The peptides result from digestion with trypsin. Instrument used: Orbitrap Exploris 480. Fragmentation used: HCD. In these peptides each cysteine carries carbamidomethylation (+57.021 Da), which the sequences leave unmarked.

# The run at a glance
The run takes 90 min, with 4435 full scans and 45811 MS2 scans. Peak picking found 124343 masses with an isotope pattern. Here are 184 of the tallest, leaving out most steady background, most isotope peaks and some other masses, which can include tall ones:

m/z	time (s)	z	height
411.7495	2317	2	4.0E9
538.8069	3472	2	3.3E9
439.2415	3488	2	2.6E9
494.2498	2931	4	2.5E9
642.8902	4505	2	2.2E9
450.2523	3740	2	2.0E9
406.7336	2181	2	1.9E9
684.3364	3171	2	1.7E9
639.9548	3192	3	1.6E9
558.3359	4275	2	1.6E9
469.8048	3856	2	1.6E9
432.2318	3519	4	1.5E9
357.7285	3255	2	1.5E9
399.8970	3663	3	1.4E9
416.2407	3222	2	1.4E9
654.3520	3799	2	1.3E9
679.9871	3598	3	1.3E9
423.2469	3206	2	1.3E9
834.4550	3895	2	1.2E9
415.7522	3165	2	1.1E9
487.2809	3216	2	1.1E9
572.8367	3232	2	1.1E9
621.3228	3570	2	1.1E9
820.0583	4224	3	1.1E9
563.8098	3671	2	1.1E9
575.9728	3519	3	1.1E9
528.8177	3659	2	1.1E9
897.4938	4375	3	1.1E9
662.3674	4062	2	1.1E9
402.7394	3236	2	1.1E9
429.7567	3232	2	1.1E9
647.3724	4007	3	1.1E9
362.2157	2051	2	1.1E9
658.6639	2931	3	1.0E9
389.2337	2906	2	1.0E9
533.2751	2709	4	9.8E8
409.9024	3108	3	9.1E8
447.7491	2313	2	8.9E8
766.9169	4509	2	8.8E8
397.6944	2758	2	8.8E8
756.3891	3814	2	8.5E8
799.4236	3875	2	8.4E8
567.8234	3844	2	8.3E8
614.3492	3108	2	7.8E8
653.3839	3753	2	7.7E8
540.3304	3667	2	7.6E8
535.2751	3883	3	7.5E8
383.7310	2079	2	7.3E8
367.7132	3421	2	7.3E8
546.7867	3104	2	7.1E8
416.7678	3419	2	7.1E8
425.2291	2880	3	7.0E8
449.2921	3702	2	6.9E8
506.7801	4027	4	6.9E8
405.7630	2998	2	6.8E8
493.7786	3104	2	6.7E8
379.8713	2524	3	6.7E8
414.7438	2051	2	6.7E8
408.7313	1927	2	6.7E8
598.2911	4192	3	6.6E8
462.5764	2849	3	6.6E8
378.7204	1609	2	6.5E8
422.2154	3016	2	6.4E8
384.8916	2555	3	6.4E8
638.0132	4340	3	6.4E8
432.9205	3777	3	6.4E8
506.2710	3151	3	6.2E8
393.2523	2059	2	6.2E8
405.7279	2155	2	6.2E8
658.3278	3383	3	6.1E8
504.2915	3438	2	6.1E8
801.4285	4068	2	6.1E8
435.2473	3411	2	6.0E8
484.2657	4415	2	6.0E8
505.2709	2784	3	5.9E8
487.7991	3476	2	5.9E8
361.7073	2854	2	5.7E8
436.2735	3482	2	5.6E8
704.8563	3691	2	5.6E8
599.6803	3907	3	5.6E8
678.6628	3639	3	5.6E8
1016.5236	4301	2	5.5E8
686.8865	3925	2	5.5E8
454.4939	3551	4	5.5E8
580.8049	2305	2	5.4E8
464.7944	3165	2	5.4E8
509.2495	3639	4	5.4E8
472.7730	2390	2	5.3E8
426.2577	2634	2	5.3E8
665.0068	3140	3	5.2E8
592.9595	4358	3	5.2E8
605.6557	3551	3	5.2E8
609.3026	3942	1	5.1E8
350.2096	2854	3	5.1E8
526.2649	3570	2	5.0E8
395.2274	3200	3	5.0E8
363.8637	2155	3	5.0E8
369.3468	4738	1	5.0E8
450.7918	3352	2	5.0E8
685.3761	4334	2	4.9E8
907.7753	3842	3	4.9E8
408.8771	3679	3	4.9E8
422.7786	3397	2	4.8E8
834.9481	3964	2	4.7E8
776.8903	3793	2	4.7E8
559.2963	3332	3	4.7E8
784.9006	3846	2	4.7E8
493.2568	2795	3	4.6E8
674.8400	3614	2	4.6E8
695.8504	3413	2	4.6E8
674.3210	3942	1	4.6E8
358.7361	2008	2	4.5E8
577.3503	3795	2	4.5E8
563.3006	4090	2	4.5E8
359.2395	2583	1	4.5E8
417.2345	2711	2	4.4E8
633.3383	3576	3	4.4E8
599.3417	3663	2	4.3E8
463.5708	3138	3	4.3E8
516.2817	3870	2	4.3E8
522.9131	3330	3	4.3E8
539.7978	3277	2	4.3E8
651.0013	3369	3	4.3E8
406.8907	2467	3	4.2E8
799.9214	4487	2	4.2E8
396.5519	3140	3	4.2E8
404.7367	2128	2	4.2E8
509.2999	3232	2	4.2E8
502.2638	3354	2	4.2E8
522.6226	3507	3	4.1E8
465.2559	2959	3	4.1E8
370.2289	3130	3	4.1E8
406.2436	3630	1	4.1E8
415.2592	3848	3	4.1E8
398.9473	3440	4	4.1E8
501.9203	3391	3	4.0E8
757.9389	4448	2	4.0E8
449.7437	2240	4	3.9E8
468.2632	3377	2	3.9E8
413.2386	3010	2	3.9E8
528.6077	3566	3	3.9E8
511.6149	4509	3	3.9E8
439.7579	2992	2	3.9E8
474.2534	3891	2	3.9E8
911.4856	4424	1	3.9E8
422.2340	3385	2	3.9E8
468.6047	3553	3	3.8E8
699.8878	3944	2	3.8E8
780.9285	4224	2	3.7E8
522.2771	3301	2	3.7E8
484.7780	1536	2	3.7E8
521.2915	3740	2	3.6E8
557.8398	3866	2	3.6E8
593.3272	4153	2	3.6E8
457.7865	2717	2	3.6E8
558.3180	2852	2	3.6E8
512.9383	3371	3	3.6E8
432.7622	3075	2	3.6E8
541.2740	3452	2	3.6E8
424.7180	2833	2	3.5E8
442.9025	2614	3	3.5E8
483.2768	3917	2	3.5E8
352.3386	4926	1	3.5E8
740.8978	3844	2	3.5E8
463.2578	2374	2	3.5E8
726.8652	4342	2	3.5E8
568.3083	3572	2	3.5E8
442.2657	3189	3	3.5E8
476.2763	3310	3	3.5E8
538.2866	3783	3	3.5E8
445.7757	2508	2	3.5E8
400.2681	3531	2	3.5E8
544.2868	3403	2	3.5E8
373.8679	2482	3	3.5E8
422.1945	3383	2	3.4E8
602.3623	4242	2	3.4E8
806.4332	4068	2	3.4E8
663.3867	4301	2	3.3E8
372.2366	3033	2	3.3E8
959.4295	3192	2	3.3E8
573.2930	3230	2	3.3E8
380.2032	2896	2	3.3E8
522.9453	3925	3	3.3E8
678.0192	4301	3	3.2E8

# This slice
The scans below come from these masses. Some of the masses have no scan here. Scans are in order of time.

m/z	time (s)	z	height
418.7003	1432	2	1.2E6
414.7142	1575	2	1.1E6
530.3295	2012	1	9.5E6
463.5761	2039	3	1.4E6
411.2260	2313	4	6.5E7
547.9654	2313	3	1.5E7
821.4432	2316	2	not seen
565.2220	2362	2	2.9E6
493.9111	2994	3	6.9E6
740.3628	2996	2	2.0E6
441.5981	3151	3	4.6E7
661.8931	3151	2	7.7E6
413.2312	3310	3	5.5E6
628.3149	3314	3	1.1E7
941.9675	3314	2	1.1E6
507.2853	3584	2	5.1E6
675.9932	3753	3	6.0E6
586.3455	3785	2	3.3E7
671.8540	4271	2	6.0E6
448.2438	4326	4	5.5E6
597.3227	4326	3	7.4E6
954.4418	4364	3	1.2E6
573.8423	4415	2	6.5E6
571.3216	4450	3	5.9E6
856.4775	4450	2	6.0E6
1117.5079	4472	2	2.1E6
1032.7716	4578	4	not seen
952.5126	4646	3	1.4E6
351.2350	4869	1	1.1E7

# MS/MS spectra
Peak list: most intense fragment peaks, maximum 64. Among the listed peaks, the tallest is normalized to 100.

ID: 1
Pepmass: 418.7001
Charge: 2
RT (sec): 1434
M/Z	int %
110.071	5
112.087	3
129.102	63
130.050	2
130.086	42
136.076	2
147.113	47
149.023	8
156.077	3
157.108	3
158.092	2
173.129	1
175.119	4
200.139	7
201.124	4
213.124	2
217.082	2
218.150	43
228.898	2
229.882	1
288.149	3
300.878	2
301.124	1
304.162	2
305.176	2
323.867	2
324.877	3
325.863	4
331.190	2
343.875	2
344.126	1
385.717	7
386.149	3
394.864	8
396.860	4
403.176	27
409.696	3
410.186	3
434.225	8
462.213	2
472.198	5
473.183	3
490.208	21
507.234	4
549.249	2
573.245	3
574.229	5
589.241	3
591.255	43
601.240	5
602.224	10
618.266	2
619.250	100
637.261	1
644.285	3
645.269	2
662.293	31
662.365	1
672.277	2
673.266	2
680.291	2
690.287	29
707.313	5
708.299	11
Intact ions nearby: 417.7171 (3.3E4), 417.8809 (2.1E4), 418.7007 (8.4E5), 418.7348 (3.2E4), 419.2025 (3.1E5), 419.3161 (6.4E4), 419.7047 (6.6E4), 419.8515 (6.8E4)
Possible identities: {"RMDSEAK": "99%"}
Identified fragments:
- b5, 619.250
- y1-H2O, 129.102
- y1, 147.113
- a5, 591.255
- y2, 218.150
- y1-NH3, 130.086
- a6, 662.293
- b6, 690.287
- b3, 403.176
- b4, 490.208
- b5-NH3, 602.224
- y4, 434.225
- y2-H2O, 200.139
- b5-H2O, 601.240
- b4-H2O, 472.198
- y2-NH3, 201.124
- p-NH3++, 410.186
- imm R-NH3, 112.087
- b3-NH3, 386.149
- p-H2O++, 409.696
- b4-NH3, 473.183
- b2, 288.149
- b6-H2O, 672.277
- y6, 680.291
- b6-NH3, 673.266
- y5, 549.249
- a4, 462.213
- int(SE), 217.082
- b5-H2O++, 301.124

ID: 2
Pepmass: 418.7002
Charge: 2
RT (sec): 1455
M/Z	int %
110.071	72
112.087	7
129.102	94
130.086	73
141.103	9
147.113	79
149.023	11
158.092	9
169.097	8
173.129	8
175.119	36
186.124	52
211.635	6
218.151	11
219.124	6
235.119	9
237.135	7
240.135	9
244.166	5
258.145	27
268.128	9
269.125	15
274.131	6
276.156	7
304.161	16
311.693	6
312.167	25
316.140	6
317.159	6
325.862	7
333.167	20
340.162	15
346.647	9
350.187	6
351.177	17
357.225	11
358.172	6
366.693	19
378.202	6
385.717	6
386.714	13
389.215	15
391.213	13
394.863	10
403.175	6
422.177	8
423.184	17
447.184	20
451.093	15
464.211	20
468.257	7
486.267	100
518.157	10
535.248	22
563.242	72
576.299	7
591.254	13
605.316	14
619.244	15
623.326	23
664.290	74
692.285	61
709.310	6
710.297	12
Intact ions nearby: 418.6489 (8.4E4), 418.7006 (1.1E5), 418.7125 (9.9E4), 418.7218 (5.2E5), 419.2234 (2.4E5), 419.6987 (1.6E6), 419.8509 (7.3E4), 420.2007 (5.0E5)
Same precursor as scan 1 and at about the same time. Recurring here: scan 1's b3, b5, y1 and y2.
Possible identities: {"RMDSEAK": "90%"}
Identified fragments:
- y1-H2O, 129.102
- y1, 147.113
- y1-NH3, 130.086
- b5, 619.244
- a5, 591.254
- y2, 218.151
- imm R-NH3, 112.087
- b3, 403.175
Likely co-fragmented peptide: NVHPGNAK (2+), giving b3 351.177, y4 389.215, y5 486.267, y6 623.326

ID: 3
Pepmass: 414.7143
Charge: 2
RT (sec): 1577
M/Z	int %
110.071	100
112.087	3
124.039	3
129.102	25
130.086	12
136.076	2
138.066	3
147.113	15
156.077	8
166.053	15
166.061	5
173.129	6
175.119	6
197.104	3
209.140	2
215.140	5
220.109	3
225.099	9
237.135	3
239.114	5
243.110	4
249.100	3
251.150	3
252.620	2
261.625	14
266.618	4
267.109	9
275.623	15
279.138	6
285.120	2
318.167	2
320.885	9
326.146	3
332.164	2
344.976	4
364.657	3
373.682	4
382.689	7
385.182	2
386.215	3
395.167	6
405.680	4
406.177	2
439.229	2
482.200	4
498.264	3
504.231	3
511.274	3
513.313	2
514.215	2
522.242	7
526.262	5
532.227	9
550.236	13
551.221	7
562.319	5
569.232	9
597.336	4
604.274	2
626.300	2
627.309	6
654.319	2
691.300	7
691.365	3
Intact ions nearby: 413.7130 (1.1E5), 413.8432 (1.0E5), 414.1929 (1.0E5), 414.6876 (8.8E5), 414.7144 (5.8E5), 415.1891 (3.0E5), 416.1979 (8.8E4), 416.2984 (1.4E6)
Possible identities: unassigned

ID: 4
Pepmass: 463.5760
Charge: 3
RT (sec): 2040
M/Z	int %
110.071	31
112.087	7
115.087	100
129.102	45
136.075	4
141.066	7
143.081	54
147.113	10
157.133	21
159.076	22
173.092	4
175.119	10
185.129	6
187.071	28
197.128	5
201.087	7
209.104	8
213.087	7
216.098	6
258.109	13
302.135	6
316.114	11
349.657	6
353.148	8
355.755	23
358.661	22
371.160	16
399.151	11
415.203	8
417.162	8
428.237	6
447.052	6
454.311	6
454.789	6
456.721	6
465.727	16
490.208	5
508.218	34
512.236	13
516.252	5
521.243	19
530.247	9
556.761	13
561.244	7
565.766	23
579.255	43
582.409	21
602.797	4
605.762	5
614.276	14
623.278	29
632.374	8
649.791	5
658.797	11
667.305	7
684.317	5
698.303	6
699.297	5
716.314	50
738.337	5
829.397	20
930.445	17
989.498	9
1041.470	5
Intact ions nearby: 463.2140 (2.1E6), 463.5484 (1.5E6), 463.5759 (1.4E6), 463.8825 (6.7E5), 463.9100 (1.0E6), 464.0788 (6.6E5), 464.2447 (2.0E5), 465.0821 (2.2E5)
Possible identities: {"ALSQNNESEIRK": "90%"}
Identified fragments:
- y1-H2O, 129.102
- a2, 157.133
- y1, 147.113
- y8, 989.498
- y5, 632.374
- imm R-NH3, 112.087
- b2, 185.129
- y10++, 602.797

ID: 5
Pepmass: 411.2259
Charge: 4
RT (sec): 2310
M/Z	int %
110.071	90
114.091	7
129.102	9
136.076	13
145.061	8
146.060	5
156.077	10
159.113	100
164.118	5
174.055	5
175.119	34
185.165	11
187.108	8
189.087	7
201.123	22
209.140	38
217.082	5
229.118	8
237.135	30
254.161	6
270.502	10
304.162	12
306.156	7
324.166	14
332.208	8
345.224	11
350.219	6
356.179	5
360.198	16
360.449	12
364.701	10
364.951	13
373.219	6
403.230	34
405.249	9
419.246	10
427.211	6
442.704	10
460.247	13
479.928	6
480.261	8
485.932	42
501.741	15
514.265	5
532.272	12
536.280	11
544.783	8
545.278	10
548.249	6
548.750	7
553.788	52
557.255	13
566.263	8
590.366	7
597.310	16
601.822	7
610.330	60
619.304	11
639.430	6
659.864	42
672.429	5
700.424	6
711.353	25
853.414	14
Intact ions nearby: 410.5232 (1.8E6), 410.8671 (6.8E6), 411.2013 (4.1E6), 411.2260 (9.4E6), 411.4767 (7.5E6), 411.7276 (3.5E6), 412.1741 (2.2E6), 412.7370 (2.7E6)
Possible identities: {"SVHVIPRPHSEVER": "99%"}
Identified fragments:
- a2, 159.113
- imm H, 110.071
- y10++, 610.330
- y9++, 553.788
- y12+++, 485.932
- y11++, 659.864
- int(VH-CO), 209.140
- y3, 403.230
- y1, 175.119
- int(VH), 237.135
- int(EV-CO), 201.123
- y7, 853.414
- b3, 324.166
- y12++++ isotope, 364.951
- y4, 532.272
- y2, 304.162
- y5, 619.304
- y9-NH3++, 545.278
- y12++++, 364.701
- int(EV), 229.118
- b2, 187.108
- y9-H2O++, 544.783
- b3-H2O, 306.156
- int(SE-CO), 189.087
- y10-NH3++, 601.822
- int(PR), 254.161
- y7++, 427.211
- int(HVI), 350.219
- y4-H2O, 514.265
- int(SE), 217.082

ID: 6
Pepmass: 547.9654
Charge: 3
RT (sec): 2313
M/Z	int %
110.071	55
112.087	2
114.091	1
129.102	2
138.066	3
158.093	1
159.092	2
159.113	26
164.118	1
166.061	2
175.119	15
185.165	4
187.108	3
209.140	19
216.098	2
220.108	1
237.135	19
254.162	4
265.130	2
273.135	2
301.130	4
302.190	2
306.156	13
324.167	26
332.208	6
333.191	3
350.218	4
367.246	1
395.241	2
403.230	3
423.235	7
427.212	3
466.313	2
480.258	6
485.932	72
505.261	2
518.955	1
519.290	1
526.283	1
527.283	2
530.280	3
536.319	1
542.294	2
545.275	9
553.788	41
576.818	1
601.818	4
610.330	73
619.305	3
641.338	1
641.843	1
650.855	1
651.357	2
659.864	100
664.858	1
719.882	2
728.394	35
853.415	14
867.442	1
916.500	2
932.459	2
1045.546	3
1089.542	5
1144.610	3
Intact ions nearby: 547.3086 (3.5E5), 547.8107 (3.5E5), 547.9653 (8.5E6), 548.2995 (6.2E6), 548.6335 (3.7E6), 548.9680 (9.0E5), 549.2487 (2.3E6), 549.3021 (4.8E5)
Same neutral mass as scan 5, at another charge and at about the same time. Shared peaks include that scan's y3, y5, y7, y7++, y9++, y10++, y11++ and y12+++.
Possible identities: {"SVHVIPRPHSEVER": "99%"}
Identified fragments:
- y11++, 659.864
- y10++, 610.330
- y12+++, 485.932
- imm H, 110.071
- y9++, 553.788
- y12++, 728.394
- b3, 324.167
- a2, 159.113
- int(VH), 237.135
- int(VH-CO), 209.140
- y1, 175.119
- y7, 853.415
- b3-H2O, 306.156
- y9-NH3++, 545.275
- b4, 423.235
- y9-NH3, 1089.542
- y10-NH3++, 601.818
- int(PR), 254.162
- int(HVI), 350.218
- y3, 403.230
- y5, 619.305
- y7++, 427.212
- b2, 187.108
- y12-NH3++, 719.882
- p-NH3+++, 542.294
- b7++, 395.241
- y8++, 505.261
- y11-NH3++, 651.357
- int(VIPR), 466.313
- imm R-NH3, 112.087
- int(IPR), 367.246
- y11-H2O++, 650.855
- b5, 536.319
- y13+++ isotope, 519.290
- y13+++, 518.955
- y1-NH3, 158.093

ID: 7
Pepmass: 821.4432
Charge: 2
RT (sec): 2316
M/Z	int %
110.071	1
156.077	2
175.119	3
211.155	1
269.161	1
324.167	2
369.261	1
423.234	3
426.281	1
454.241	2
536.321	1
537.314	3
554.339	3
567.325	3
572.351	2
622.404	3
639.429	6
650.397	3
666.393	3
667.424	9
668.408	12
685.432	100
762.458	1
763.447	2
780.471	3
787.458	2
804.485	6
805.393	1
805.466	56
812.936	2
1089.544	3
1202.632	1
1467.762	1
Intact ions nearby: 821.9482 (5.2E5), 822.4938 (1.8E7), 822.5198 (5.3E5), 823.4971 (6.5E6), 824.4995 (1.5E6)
Same neutral mass as scan 6, in a different charge state and at about the same time. Recurring here: scan 6's b3, b4, b5 and y1.
Possible identities: {"SVHVIPRPHSEVER": "80%"}
Identified fragments:
- y1, 175.119
- y9-NH3, 1089.544
- b4, 423.234
- b3, 324.167
- p-NH3++, 812.936
- imm H, 110.071
- b5, 536.321
- y10-NH3, 1202.632
- b13, 1467.762

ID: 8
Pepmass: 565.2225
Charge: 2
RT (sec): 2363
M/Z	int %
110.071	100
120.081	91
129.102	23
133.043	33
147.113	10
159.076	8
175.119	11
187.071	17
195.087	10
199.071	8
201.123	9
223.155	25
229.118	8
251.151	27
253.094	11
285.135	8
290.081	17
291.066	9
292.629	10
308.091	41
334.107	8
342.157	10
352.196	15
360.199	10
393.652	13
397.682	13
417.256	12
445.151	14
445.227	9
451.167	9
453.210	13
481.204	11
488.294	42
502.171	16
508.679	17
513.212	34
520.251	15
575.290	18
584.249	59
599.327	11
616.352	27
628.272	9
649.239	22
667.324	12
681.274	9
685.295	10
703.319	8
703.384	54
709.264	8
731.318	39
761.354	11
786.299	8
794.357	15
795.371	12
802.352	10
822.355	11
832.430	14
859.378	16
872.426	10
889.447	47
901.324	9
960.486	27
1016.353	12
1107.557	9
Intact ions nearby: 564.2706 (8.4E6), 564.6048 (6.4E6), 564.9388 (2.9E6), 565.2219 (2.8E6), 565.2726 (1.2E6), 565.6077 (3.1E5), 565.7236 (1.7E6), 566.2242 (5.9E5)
Possible identities: unidentified

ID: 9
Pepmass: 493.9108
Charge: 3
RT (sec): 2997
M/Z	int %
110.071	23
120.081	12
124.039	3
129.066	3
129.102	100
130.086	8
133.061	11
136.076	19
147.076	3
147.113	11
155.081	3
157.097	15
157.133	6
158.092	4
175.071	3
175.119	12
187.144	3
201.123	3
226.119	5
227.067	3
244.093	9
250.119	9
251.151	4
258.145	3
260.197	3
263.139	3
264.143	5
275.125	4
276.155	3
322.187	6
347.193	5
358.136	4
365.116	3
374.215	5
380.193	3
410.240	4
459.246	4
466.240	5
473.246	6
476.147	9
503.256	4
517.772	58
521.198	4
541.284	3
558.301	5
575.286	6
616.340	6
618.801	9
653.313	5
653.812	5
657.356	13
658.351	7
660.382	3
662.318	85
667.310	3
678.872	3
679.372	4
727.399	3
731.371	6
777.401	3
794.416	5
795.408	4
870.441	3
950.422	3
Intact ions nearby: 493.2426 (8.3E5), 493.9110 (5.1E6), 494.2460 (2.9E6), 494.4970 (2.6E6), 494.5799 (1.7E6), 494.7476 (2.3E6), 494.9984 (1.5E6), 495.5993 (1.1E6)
Possible identities: {"GVSSDFRDIEQAR": "99%"}
Identified fragments:
- a2, 129.102
- y11++, 662.318
- y8++, 517.772
- b2, 157.097
- imm F, 120.081
- y1, 175.119
- y10++, 618.801
- y6, 731.371
- y9++, 575.286
- y5, 616.340
- b3-H2O, 226.119
- b12++ isotope, 653.812
- y3, 374.215
- b12++, 653.313
- y4, 503.256
- y1-NH3, 158.092
- int(SS-CO), 147.076
- y7-NH3, 870.441
- int(SS), 175.071

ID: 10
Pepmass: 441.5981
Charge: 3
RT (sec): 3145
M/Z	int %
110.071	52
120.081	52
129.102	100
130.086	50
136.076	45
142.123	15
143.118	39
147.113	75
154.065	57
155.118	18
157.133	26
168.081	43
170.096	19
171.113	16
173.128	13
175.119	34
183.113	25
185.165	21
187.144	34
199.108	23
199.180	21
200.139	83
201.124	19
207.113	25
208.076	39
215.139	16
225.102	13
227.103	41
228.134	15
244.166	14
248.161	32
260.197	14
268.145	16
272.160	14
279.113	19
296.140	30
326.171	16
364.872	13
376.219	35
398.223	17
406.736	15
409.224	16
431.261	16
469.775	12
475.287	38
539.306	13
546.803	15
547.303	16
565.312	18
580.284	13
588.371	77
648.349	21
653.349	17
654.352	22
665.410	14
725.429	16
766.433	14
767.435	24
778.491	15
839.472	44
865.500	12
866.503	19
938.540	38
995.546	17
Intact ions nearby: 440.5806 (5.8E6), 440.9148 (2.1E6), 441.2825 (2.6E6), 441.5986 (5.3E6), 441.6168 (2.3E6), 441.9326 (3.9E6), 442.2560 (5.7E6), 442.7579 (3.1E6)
Possible identities: {"ITGIVNNTHLLK": "99%"}
Identified fragments:
- y1-H2O, 129.102
- y1, 147.113
- imm H, 110.071
- y1-NH3, 130.086
- y7, 839.472
- y8, 938.540
- y3++, 187.144
- y6, 725.429
- b2, 215.139
- a3, 244.166
- b3, 272.160
- y2, 260.197
- y8++, 469.775
Likely co-fragmented peptide: NLPEVLNHVQR (3+), giving y1 175.119, b2 228.134, y4 539.306, y5 653.349, y6 766.433, y7 865.500

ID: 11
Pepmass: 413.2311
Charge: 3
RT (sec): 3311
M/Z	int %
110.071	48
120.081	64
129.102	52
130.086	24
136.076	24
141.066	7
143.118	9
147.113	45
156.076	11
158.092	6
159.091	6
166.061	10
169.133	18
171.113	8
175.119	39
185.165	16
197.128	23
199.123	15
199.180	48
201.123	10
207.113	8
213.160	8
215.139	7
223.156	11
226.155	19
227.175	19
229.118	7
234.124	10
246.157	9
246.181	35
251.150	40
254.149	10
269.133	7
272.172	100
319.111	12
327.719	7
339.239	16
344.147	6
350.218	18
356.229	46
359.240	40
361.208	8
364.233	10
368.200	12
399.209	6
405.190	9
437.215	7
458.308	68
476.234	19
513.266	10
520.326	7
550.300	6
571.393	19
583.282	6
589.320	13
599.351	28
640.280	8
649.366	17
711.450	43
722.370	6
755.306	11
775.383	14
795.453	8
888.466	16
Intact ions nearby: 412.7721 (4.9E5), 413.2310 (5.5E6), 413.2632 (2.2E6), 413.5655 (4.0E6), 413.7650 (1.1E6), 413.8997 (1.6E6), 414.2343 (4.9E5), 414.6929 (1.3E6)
Possible identities: {"VLHLGELDDVK": "99%"}
Identified fragments:
- y1-H2O, 129.102
- imm H, 110.071
- y1, 147.113
- y2, 246.181
- y1-NH3, 130.086
- y4, 476.234
- b3, 350.218
- b6, 649.366
- a2, 185.165
- y8, 888.466
- y7, 775.383
- y5, 589.320
- int(LHL), 364.233
- y9++, 513.266
- y3, 361.208
- b2, 213.160
- int(HLGE), 437.215
- b5, 520.326
- int(LDD), 344.147

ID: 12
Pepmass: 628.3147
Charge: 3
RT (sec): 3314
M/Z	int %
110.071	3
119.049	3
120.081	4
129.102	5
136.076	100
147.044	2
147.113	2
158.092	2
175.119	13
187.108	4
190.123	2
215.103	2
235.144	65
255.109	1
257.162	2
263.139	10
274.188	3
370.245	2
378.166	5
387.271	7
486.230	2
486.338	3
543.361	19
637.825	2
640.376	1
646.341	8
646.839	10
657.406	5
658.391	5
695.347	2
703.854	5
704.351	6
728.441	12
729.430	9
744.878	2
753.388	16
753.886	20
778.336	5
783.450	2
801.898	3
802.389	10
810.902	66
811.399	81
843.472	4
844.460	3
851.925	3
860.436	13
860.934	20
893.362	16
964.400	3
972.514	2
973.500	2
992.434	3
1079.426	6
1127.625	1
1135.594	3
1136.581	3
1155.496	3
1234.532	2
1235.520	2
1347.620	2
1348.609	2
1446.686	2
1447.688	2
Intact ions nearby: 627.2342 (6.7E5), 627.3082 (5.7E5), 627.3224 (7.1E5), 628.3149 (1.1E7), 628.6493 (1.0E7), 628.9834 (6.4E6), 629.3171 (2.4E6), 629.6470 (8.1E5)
Possible identities: {"YVDVDRYEDANGVLVR": "99%"}
Identified fragments:
- imm Y, 136.076
- y14++ isotope, 811.399
- y14++, 810.902
- a2, 235.144
- y13++ isotope, 753.886
- y15++ isotope, 860.934
- y5, 543.361
- y13++, 753.388
- y15++, 860.436
- y1, 175.119
- y7, 728.441
- y14-NH3++, 802.389
- b2, 263.139
- y11++ isotope, 646.839
- y11++, 646.341
- y3, 387.271
- y12++ isotope, 704.351
- y12++, 703.854
- y6, 657.406
- b3, 378.166
- int(VD-CO), 187.108
- y8, 843.472
- y15-NH3++, 851.925
- y14-H2O++, 801.898
- b9, 1155.496
- y2, 274.188
- y4, 486.338
- y3-NH3, 370.245
- int(VD), 215.103
- y13-NH3++, 744.878
- int(DVDR), 486.230
- y2-NH3, 257.162
- y11-NH3++, 637.825
- y9, 972.514
- y1-NH3, 158.092
- y12-NH3++, 695.347
- y6-NH3, 640.376

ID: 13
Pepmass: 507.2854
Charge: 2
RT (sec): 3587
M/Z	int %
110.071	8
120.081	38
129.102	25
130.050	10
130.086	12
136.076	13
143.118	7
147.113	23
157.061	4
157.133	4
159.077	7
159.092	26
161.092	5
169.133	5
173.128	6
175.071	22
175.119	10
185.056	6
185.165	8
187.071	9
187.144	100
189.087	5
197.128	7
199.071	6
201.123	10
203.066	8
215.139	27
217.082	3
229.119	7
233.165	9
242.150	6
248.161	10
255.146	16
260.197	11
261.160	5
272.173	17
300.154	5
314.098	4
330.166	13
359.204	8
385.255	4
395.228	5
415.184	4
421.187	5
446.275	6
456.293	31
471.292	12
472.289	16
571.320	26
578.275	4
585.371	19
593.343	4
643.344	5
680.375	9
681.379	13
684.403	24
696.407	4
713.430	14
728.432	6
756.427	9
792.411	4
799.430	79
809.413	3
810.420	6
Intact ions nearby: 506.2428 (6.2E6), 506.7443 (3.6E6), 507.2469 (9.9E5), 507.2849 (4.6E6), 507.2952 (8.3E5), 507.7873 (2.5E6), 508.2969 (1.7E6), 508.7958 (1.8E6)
Possible identities: {"TLDLDALPR": "99%"}
Identified fragments:
- a2, 187.144
- y7, 799.430
- y4, 456.293
- b2, 215.139
- y5, 571.320
- y6, 684.403
- y2, 272.173
- y2-NH3, 255.146
- b3, 330.166
- y1, 175.119
- int(LD-CO), 201.123
- int(DA), 187.071
- b2-H2O, 197.128
- int(DA-CO), 159.077
- int(LD), 229.119
- int(LDA), 300.154
- y3, 385.255
- int(DLDA), 415.184

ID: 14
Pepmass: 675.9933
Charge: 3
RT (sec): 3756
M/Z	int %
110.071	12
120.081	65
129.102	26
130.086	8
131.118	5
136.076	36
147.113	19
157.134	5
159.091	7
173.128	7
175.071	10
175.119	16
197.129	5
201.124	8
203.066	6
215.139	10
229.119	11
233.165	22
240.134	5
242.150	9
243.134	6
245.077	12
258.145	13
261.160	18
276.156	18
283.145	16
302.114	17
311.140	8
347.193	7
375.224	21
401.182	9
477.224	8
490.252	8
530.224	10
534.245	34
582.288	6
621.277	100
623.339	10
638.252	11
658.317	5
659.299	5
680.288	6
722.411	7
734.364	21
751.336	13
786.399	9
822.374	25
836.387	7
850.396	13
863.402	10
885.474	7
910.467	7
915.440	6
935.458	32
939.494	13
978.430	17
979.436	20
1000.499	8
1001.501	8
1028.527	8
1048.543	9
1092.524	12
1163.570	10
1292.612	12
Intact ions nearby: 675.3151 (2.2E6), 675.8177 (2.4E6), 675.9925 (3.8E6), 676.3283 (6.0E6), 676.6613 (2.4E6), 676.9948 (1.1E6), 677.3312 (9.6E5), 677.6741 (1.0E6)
Possible identities: {"VGDDNHIALIDEISGGNMR": "99%"}
Identified fragments:
- y6, 621.277
- y5, 534.245
- b9, 935.458
- a2, 129.102
- b8, 822.374
- y7, 734.364
- y9 isotope, 979.436
- y9, 978.430
- y1, 175.119
- b7, 751.336
- int(ISG), 258.145
- int(DE), 245.077
- imm H, 110.071
- b12, 1292.612
- int(ID), 229.119
- b6, 638.252
- y8, 863.402
- int(EI-CO), 215.139
- b11, 1163.570
- b10, 1048.543
- int(IS), 201.124
- y4, 477.224
- y6++, 311.140
- int(IS-CO), 173.128
- int(EI), 243.134
- b11++, 582.288
- int(ISG-H2O), 240.134

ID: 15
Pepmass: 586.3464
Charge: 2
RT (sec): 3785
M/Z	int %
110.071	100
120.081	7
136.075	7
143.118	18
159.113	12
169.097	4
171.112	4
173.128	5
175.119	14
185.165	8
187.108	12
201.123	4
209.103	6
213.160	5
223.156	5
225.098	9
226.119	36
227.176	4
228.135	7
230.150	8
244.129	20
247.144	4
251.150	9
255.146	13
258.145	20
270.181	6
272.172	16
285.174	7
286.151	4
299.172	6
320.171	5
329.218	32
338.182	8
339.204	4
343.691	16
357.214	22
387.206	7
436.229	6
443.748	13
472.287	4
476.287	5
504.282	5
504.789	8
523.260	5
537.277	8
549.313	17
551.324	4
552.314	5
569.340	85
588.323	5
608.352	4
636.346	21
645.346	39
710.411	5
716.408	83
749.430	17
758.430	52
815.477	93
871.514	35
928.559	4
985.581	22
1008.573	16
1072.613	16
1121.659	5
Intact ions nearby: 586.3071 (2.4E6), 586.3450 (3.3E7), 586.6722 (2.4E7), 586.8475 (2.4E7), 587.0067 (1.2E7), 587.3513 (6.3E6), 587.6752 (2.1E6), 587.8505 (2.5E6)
Possible identities: {"VSGIVFPTVPR": "99%"}
Identified fragments:
- y7, 815.477
- y5, 569.340
- y6, 716.408
- b3-H2O, 226.119
- a4, 329.218
- y9, 985.581
- b4, 357.214
- b3, 244.129
- int(SGI), 258.145
- int(GI-CO), 143.118
- y10, 1072.613
- y2, 272.172
- y1, 175.119
- y2-NH3, 255.146
- b2, 187.108
- a2, 159.113
- int(IV-CO), 185.165
- y5++, 285.174
- imm F, 120.081
- int(GIV), 270.181
- int(IV), 213.160
- y5-NH3, 552.314
- int(TV-CO), 173.128
- y8, 928.559
- int(GI), 171.112
- int(VF), 247.144
- int(TV), 201.123
- b4-H2O, 339.204
- b2-H2O, 169.097
- y4, 472.287

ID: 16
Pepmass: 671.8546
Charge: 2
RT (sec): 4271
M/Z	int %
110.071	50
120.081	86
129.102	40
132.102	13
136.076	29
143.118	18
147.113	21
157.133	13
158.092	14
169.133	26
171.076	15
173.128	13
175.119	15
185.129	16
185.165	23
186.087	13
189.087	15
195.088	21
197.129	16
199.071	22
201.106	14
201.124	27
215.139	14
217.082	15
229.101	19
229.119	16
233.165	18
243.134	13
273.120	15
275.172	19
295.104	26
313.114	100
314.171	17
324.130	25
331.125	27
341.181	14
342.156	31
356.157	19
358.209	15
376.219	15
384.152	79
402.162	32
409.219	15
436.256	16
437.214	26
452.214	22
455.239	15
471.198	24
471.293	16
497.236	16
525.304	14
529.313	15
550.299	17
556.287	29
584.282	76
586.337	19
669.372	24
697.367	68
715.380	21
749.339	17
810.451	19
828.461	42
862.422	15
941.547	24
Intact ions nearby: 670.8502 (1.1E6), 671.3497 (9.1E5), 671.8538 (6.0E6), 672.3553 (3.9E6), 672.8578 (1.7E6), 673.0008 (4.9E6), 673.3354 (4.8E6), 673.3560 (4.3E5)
Possible identities: {"ESNALLEGHFLL": "99%"}
Identified fragments:
- b3-H2O, 313.114
- imm F, 120.081
- b4-H2O, 384.152
- y6-H2O, 697.367
- imm H, 110.071
- y7, 828.461
- b4, 402.162
- int(GHF), 342.156
- b3, 331.125
- int(LEGH), 437.214
- int(EGH), 324.130
- y8, 941.547
- int(EGHF), 471.198
- b2-H2O, 199.071
- y6, 715.380
- int(GH), 195.088
- y7-H2O, 810.451
- y5, 586.337
- int(AL), 185.129
- b5-H2O, 497.236
- int(SNA), 273.120
- a2, 189.087
- b2, 217.082
- y4, 529.313
- int(GHFL), 455.239
- int(NA-CO), 158.092
- int(LE-CO), 215.139
- int(AL-CO), 157.133
- int(LE), 243.134
- y1, 132.102
- int(NA), 186.087

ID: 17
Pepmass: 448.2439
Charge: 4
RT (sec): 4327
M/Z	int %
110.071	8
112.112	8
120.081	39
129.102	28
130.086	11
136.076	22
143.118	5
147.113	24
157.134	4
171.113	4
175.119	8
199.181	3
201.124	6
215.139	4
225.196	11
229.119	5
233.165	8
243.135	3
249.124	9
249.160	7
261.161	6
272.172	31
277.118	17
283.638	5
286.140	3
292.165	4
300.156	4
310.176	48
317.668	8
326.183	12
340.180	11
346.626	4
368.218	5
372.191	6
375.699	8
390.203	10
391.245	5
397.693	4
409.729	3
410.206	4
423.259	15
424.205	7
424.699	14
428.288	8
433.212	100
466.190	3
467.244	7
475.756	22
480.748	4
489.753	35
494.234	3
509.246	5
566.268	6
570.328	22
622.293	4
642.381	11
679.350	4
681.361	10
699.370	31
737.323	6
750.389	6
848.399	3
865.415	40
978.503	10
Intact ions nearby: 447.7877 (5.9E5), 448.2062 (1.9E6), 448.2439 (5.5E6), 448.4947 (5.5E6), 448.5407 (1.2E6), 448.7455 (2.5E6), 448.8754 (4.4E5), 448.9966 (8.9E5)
Possible identities: {"KDQHGIADLIEFLYK": "99%"}
Identified fragments:
- b8++, 433.212
- y2, 310.176
- b8, 865.415
- imm F, 120.081
- b9++, 489.753
- y5, 699.370
- y1-H2O, 129.102
- y1, 147.113
- imm Y, 136.076
- y4, 570.328
- int(EF), 277.118
- y3, 423.259
- b8-NH3++, 424.699
- y1-NH3, 130.086
- b6++, 340.180
- y5-H2O, 681.361
- b9, 978.503
- int(IEF), 390.203
- int(EF-CO), 249.124
- int(FL-CO), 233.165
- b7++, 375.699
- imm H, 110.071
- b8-H2O++, 424.205
- int(DL-CO), 201.124
- b7, 750.389
- b5, 566.268
- b3, 372.191
- int(FL), 261.161
- int(DL), 229.119
- b4, 509.246
- int(GI-CO), 143.118
- b5++, 283.638
- int(GI), 171.113
- b6, 679.350
- b9-H2O++, 480.748
- int(IAD), 300.156
- y2-H2O, 292.165
- int(IE-CO), 215.139
- int(IE), 243.135

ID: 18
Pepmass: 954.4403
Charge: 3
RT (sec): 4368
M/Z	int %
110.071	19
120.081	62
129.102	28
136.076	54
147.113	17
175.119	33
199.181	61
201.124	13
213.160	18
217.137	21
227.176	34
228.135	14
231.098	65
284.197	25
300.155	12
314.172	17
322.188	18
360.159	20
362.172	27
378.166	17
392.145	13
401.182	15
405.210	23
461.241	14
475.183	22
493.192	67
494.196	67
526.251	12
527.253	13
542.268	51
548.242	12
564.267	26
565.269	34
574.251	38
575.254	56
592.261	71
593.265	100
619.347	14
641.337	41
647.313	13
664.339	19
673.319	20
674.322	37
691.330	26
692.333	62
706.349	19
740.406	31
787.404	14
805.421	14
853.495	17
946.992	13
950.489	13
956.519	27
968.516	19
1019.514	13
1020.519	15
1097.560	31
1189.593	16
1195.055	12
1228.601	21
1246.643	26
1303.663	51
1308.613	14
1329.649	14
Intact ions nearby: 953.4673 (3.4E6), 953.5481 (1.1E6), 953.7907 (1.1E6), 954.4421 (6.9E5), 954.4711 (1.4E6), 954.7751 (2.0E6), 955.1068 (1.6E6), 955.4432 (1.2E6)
Possible identities: {"ILGYSFMQNFGCNTMEDIVVHTER": "99%"}
Identified fragments:
- imm F, 120.081
- a2, 199.181
- imm Y, 136.076
- y4, 542.268
- y5, 641.337
- b2, 227.176
- y1, 175.119
- y6, 740.406
- y9, 1097.560
- b3, 284.197
- y3, 405.210
- y10, 1228.601
- imm H, 110.071
- y8, 968.516
- y7, 853.495
- y11, 1329.649

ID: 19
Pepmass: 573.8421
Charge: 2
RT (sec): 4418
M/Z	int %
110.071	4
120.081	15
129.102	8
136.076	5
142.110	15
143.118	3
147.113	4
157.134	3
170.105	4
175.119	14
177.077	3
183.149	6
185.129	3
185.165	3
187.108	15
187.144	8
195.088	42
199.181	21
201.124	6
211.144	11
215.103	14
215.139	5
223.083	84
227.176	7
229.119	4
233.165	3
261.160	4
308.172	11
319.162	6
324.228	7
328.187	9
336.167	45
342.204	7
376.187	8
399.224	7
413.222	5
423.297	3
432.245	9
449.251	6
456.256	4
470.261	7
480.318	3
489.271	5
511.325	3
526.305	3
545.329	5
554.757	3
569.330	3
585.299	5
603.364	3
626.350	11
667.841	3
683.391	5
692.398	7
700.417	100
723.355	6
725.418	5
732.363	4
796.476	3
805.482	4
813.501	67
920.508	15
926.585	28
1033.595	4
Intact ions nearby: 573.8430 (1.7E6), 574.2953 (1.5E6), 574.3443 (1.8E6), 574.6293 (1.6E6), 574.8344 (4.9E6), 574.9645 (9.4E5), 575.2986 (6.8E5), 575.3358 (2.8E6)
Possible identities: {"LLDIFILGDK": "90%"}
Identified fragments:
- a2, 199.181
- imm F, 120.081
- y8, 920.508
- y4, 432.245
- y1-H2O, 129.102
- y6, 692.398
- b2, 227.176
- b3, 342.204
- y3, 319.162
- y5, 545.329
- y1, 147.113
- y7, 805.482
- y9, 1033.595

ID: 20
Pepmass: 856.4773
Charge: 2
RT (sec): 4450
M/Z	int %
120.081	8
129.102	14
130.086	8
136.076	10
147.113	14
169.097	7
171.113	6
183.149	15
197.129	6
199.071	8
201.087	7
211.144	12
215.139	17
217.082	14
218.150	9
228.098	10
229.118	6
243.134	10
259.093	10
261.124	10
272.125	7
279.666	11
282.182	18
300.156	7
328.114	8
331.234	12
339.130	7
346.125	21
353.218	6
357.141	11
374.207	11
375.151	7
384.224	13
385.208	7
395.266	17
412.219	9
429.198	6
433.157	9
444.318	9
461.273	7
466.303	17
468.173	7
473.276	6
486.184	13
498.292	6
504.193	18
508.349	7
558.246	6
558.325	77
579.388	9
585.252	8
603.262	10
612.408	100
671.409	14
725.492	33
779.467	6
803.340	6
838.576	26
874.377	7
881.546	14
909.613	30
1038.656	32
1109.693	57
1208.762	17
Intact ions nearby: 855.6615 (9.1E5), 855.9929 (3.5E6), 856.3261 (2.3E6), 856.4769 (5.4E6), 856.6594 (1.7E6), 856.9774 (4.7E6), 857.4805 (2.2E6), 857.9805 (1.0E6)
Possible identities: {"ASSEEVAEALLPALLAK": "99%"}
Identified fragments:
- y6, 612.408
- y11, 1109.693
- y7, 725.492
- y10, 1038.656
- y9, 909.613
- y8, 838.576
- int(SEE), 346.125
- int(LPA), 282.182
- b5, 504.193
- int(ALLP), 395.266
- y12, 1208.762
- int(PALLA), 466.303
- int(LP-CO), 183.149
- int(SE), 217.082
- y1-H2O, 129.102
- y1, 147.113
- b5-H2O, 486.184
- y3, 331.234
- int(LP), 211.144
- b4-H2O, 357.141
- b6, 603.262
- int(EE), 259.093
- b3-H2O, 228.098
- int(SSEE), 433.157
- y4, 444.318
- y2, 218.150
- int(SEE-H2O), 328.114
- int(SE-H2O), 199.071
- b6-H2O, 585.252
- y1-NH3, 130.086
- b9, 874.377
- int(AEA), 272.125
- int(EVA), 300.156
- int(AEAL), 385.208
- int(AE), 201.087
- int(PA), 169.097
- b4, 375.151
- b8, 803.340
- int(VA), 171.113
- int(EV), 229.118
- int(EEVA), 429.198

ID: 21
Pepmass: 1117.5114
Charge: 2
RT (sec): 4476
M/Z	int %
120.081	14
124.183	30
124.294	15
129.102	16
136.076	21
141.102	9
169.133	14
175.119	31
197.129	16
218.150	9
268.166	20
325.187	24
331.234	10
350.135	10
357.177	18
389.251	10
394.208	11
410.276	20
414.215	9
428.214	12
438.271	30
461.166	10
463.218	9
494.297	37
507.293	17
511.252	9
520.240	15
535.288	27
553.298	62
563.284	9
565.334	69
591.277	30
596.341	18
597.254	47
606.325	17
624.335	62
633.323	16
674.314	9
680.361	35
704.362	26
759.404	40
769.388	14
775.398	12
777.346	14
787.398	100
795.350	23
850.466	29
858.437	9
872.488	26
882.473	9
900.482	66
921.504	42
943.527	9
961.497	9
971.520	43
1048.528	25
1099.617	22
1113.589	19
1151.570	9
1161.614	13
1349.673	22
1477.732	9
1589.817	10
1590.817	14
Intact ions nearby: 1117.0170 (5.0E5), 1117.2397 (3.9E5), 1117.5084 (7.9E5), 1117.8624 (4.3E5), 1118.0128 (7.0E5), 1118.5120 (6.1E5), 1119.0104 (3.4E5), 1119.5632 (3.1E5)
Possible identities: {"EAYDMFQGMISSIQEDTIR": "90%"}
Identified fragments:
- y1, 175.119
- y9, 1048.528
- y12, 1349.673
- imm Y, 136.076
- y5, 633.323
- imm F, 120.081
- y10, 1161.614
- b4-H2O, 461.166
- y3, 389.251
- y13, 1477.732
- y8, 961.497

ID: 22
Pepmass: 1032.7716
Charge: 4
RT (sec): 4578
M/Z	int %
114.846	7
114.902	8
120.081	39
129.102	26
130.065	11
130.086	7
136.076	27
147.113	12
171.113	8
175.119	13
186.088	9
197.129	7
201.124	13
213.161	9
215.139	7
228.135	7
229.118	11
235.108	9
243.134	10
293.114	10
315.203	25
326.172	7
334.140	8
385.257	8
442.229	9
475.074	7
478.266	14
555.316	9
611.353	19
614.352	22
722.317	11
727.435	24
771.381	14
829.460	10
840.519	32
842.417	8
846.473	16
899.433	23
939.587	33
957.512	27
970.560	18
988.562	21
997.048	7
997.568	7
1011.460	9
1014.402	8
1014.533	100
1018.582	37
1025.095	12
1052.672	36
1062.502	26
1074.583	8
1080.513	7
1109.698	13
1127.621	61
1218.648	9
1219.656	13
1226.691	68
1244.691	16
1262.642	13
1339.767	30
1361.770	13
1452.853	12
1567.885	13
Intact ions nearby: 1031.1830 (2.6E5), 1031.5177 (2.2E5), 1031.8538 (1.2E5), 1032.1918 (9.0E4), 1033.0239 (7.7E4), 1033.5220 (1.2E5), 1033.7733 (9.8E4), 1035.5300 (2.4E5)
Possible identities: {"ITNLRNYLPDLSIEEMKGTLMASFQSLYGACPEPLR": "90%"}
Identified fragments:
- imm F, 120.081
- imm Y, 136.076
- y9, 1062.502
- y8, 899.433
- b8, 988.562
- y5, 611.353
- b8-H2O, 970.560
- y6, 771.381
- y1, 175.119
- y3, 385.257
- y7, 842.417
- b2, 215.139
- b2-H2O, 197.129
- int(LPD), 326.172

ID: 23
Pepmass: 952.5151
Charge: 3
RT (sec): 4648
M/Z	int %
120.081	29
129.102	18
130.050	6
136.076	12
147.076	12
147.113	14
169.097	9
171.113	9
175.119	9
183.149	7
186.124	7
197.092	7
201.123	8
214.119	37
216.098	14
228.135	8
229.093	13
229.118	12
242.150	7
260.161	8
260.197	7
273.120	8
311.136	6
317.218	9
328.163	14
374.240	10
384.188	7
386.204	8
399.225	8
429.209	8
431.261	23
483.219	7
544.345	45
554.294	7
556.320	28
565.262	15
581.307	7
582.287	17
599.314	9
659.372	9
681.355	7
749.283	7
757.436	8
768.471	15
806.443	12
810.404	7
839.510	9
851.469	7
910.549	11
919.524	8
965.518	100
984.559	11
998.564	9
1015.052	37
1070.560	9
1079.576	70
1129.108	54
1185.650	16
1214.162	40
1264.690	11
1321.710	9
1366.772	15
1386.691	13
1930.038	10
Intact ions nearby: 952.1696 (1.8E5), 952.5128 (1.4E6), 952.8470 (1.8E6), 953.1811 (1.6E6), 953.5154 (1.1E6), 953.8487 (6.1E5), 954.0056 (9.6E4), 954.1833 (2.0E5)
Possible identities: {"VNNTGLVEVPMGMPLRDIIFDIGGGIK": "99%"}
Identified fragments:
- y18++, 965.518
- y20++, 1079.576
- y21++, 1129.108
- y6, 544.345
- y23++, 1214.162
- b2, 214.119
- y19++, 1015.052
- imm F, 120.081
- y5, 431.261
- y1-H2O, 129.102
- b6-NH3, 582.287
- y22++, 1185.650
- y1, 147.113
- int(NT), 216.098
- b3, 328.163
- int(NN), 229.093
- y8, 806.443
- int(VE), 229.118
- y24++, 1264.690
- y4, 374.240
- y18, 1930.038
- y20-H2O++, 1070.560
- y7, 659.372
- y3, 317.218
- int(GL), 171.113
- b6, 599.314
- y25++, 1321.710
- int(GLVE), 399.225
- y14++, 757.436
- int(VE-CO), 201.123
- int(IGG), 228.135
- b4, 429.209
- y9, 919.524
- int(NTGL), 386.204
- int(NTG), 273.120
- a2, 186.124
- b7-NH3, 681.355
- b8-NH3, 810.404
- y16++, 851.469
- y2, 260.197
- b6-H2O, 581.307
- b2-NH3, 197.092
- b3-NH3, 311.136

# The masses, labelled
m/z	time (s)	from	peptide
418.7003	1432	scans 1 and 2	RMDSEAK
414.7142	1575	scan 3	unknown
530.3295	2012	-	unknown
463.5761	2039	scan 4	ALSQNNESEIRK
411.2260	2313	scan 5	SVHVIPRPHSEVER
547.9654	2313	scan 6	SVHVIPRPHSEVER
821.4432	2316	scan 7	SVHVIPRPHSEVER (uncertain)
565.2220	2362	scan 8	unknown
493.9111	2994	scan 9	GVSSDFRDIEQAR
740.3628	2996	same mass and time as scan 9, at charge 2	GVSSDFRDIEQAR
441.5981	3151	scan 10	ITGIVNNTHLLK
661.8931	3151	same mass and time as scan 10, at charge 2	ITGIVNNTHLLK
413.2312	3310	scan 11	VLHLGELDDVK
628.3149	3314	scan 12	YVDVDRYEDANGVLVR
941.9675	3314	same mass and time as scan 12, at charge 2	YVDVDRYEDANGVLVR
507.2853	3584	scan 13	TLDLDALPR
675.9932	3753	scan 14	VGDDNHIALIDEISGGNMR
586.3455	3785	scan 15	VSGIVFPTVPR
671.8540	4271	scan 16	ESNALLEGHFLL
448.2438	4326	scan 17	KDQHGIADLIEFLYK
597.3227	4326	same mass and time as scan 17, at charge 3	KDQHGIADLIEFLYK
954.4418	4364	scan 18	ILGYSFMQNFGCNTMEDIVVHTER
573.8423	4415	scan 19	LLDIFILGDK
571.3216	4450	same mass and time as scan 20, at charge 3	ASSEEVAEALLPALLAK
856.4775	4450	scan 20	ASSEEVAEALLPALLAK
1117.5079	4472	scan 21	EAYDMFQGMISSIQEDTIR
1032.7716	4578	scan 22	ITNLRNYLPDLSIEEMKGTLMASFQSLYGACPEPLR
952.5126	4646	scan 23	VNNTGLVEVPMGMPLRDIIFDIGGGIK
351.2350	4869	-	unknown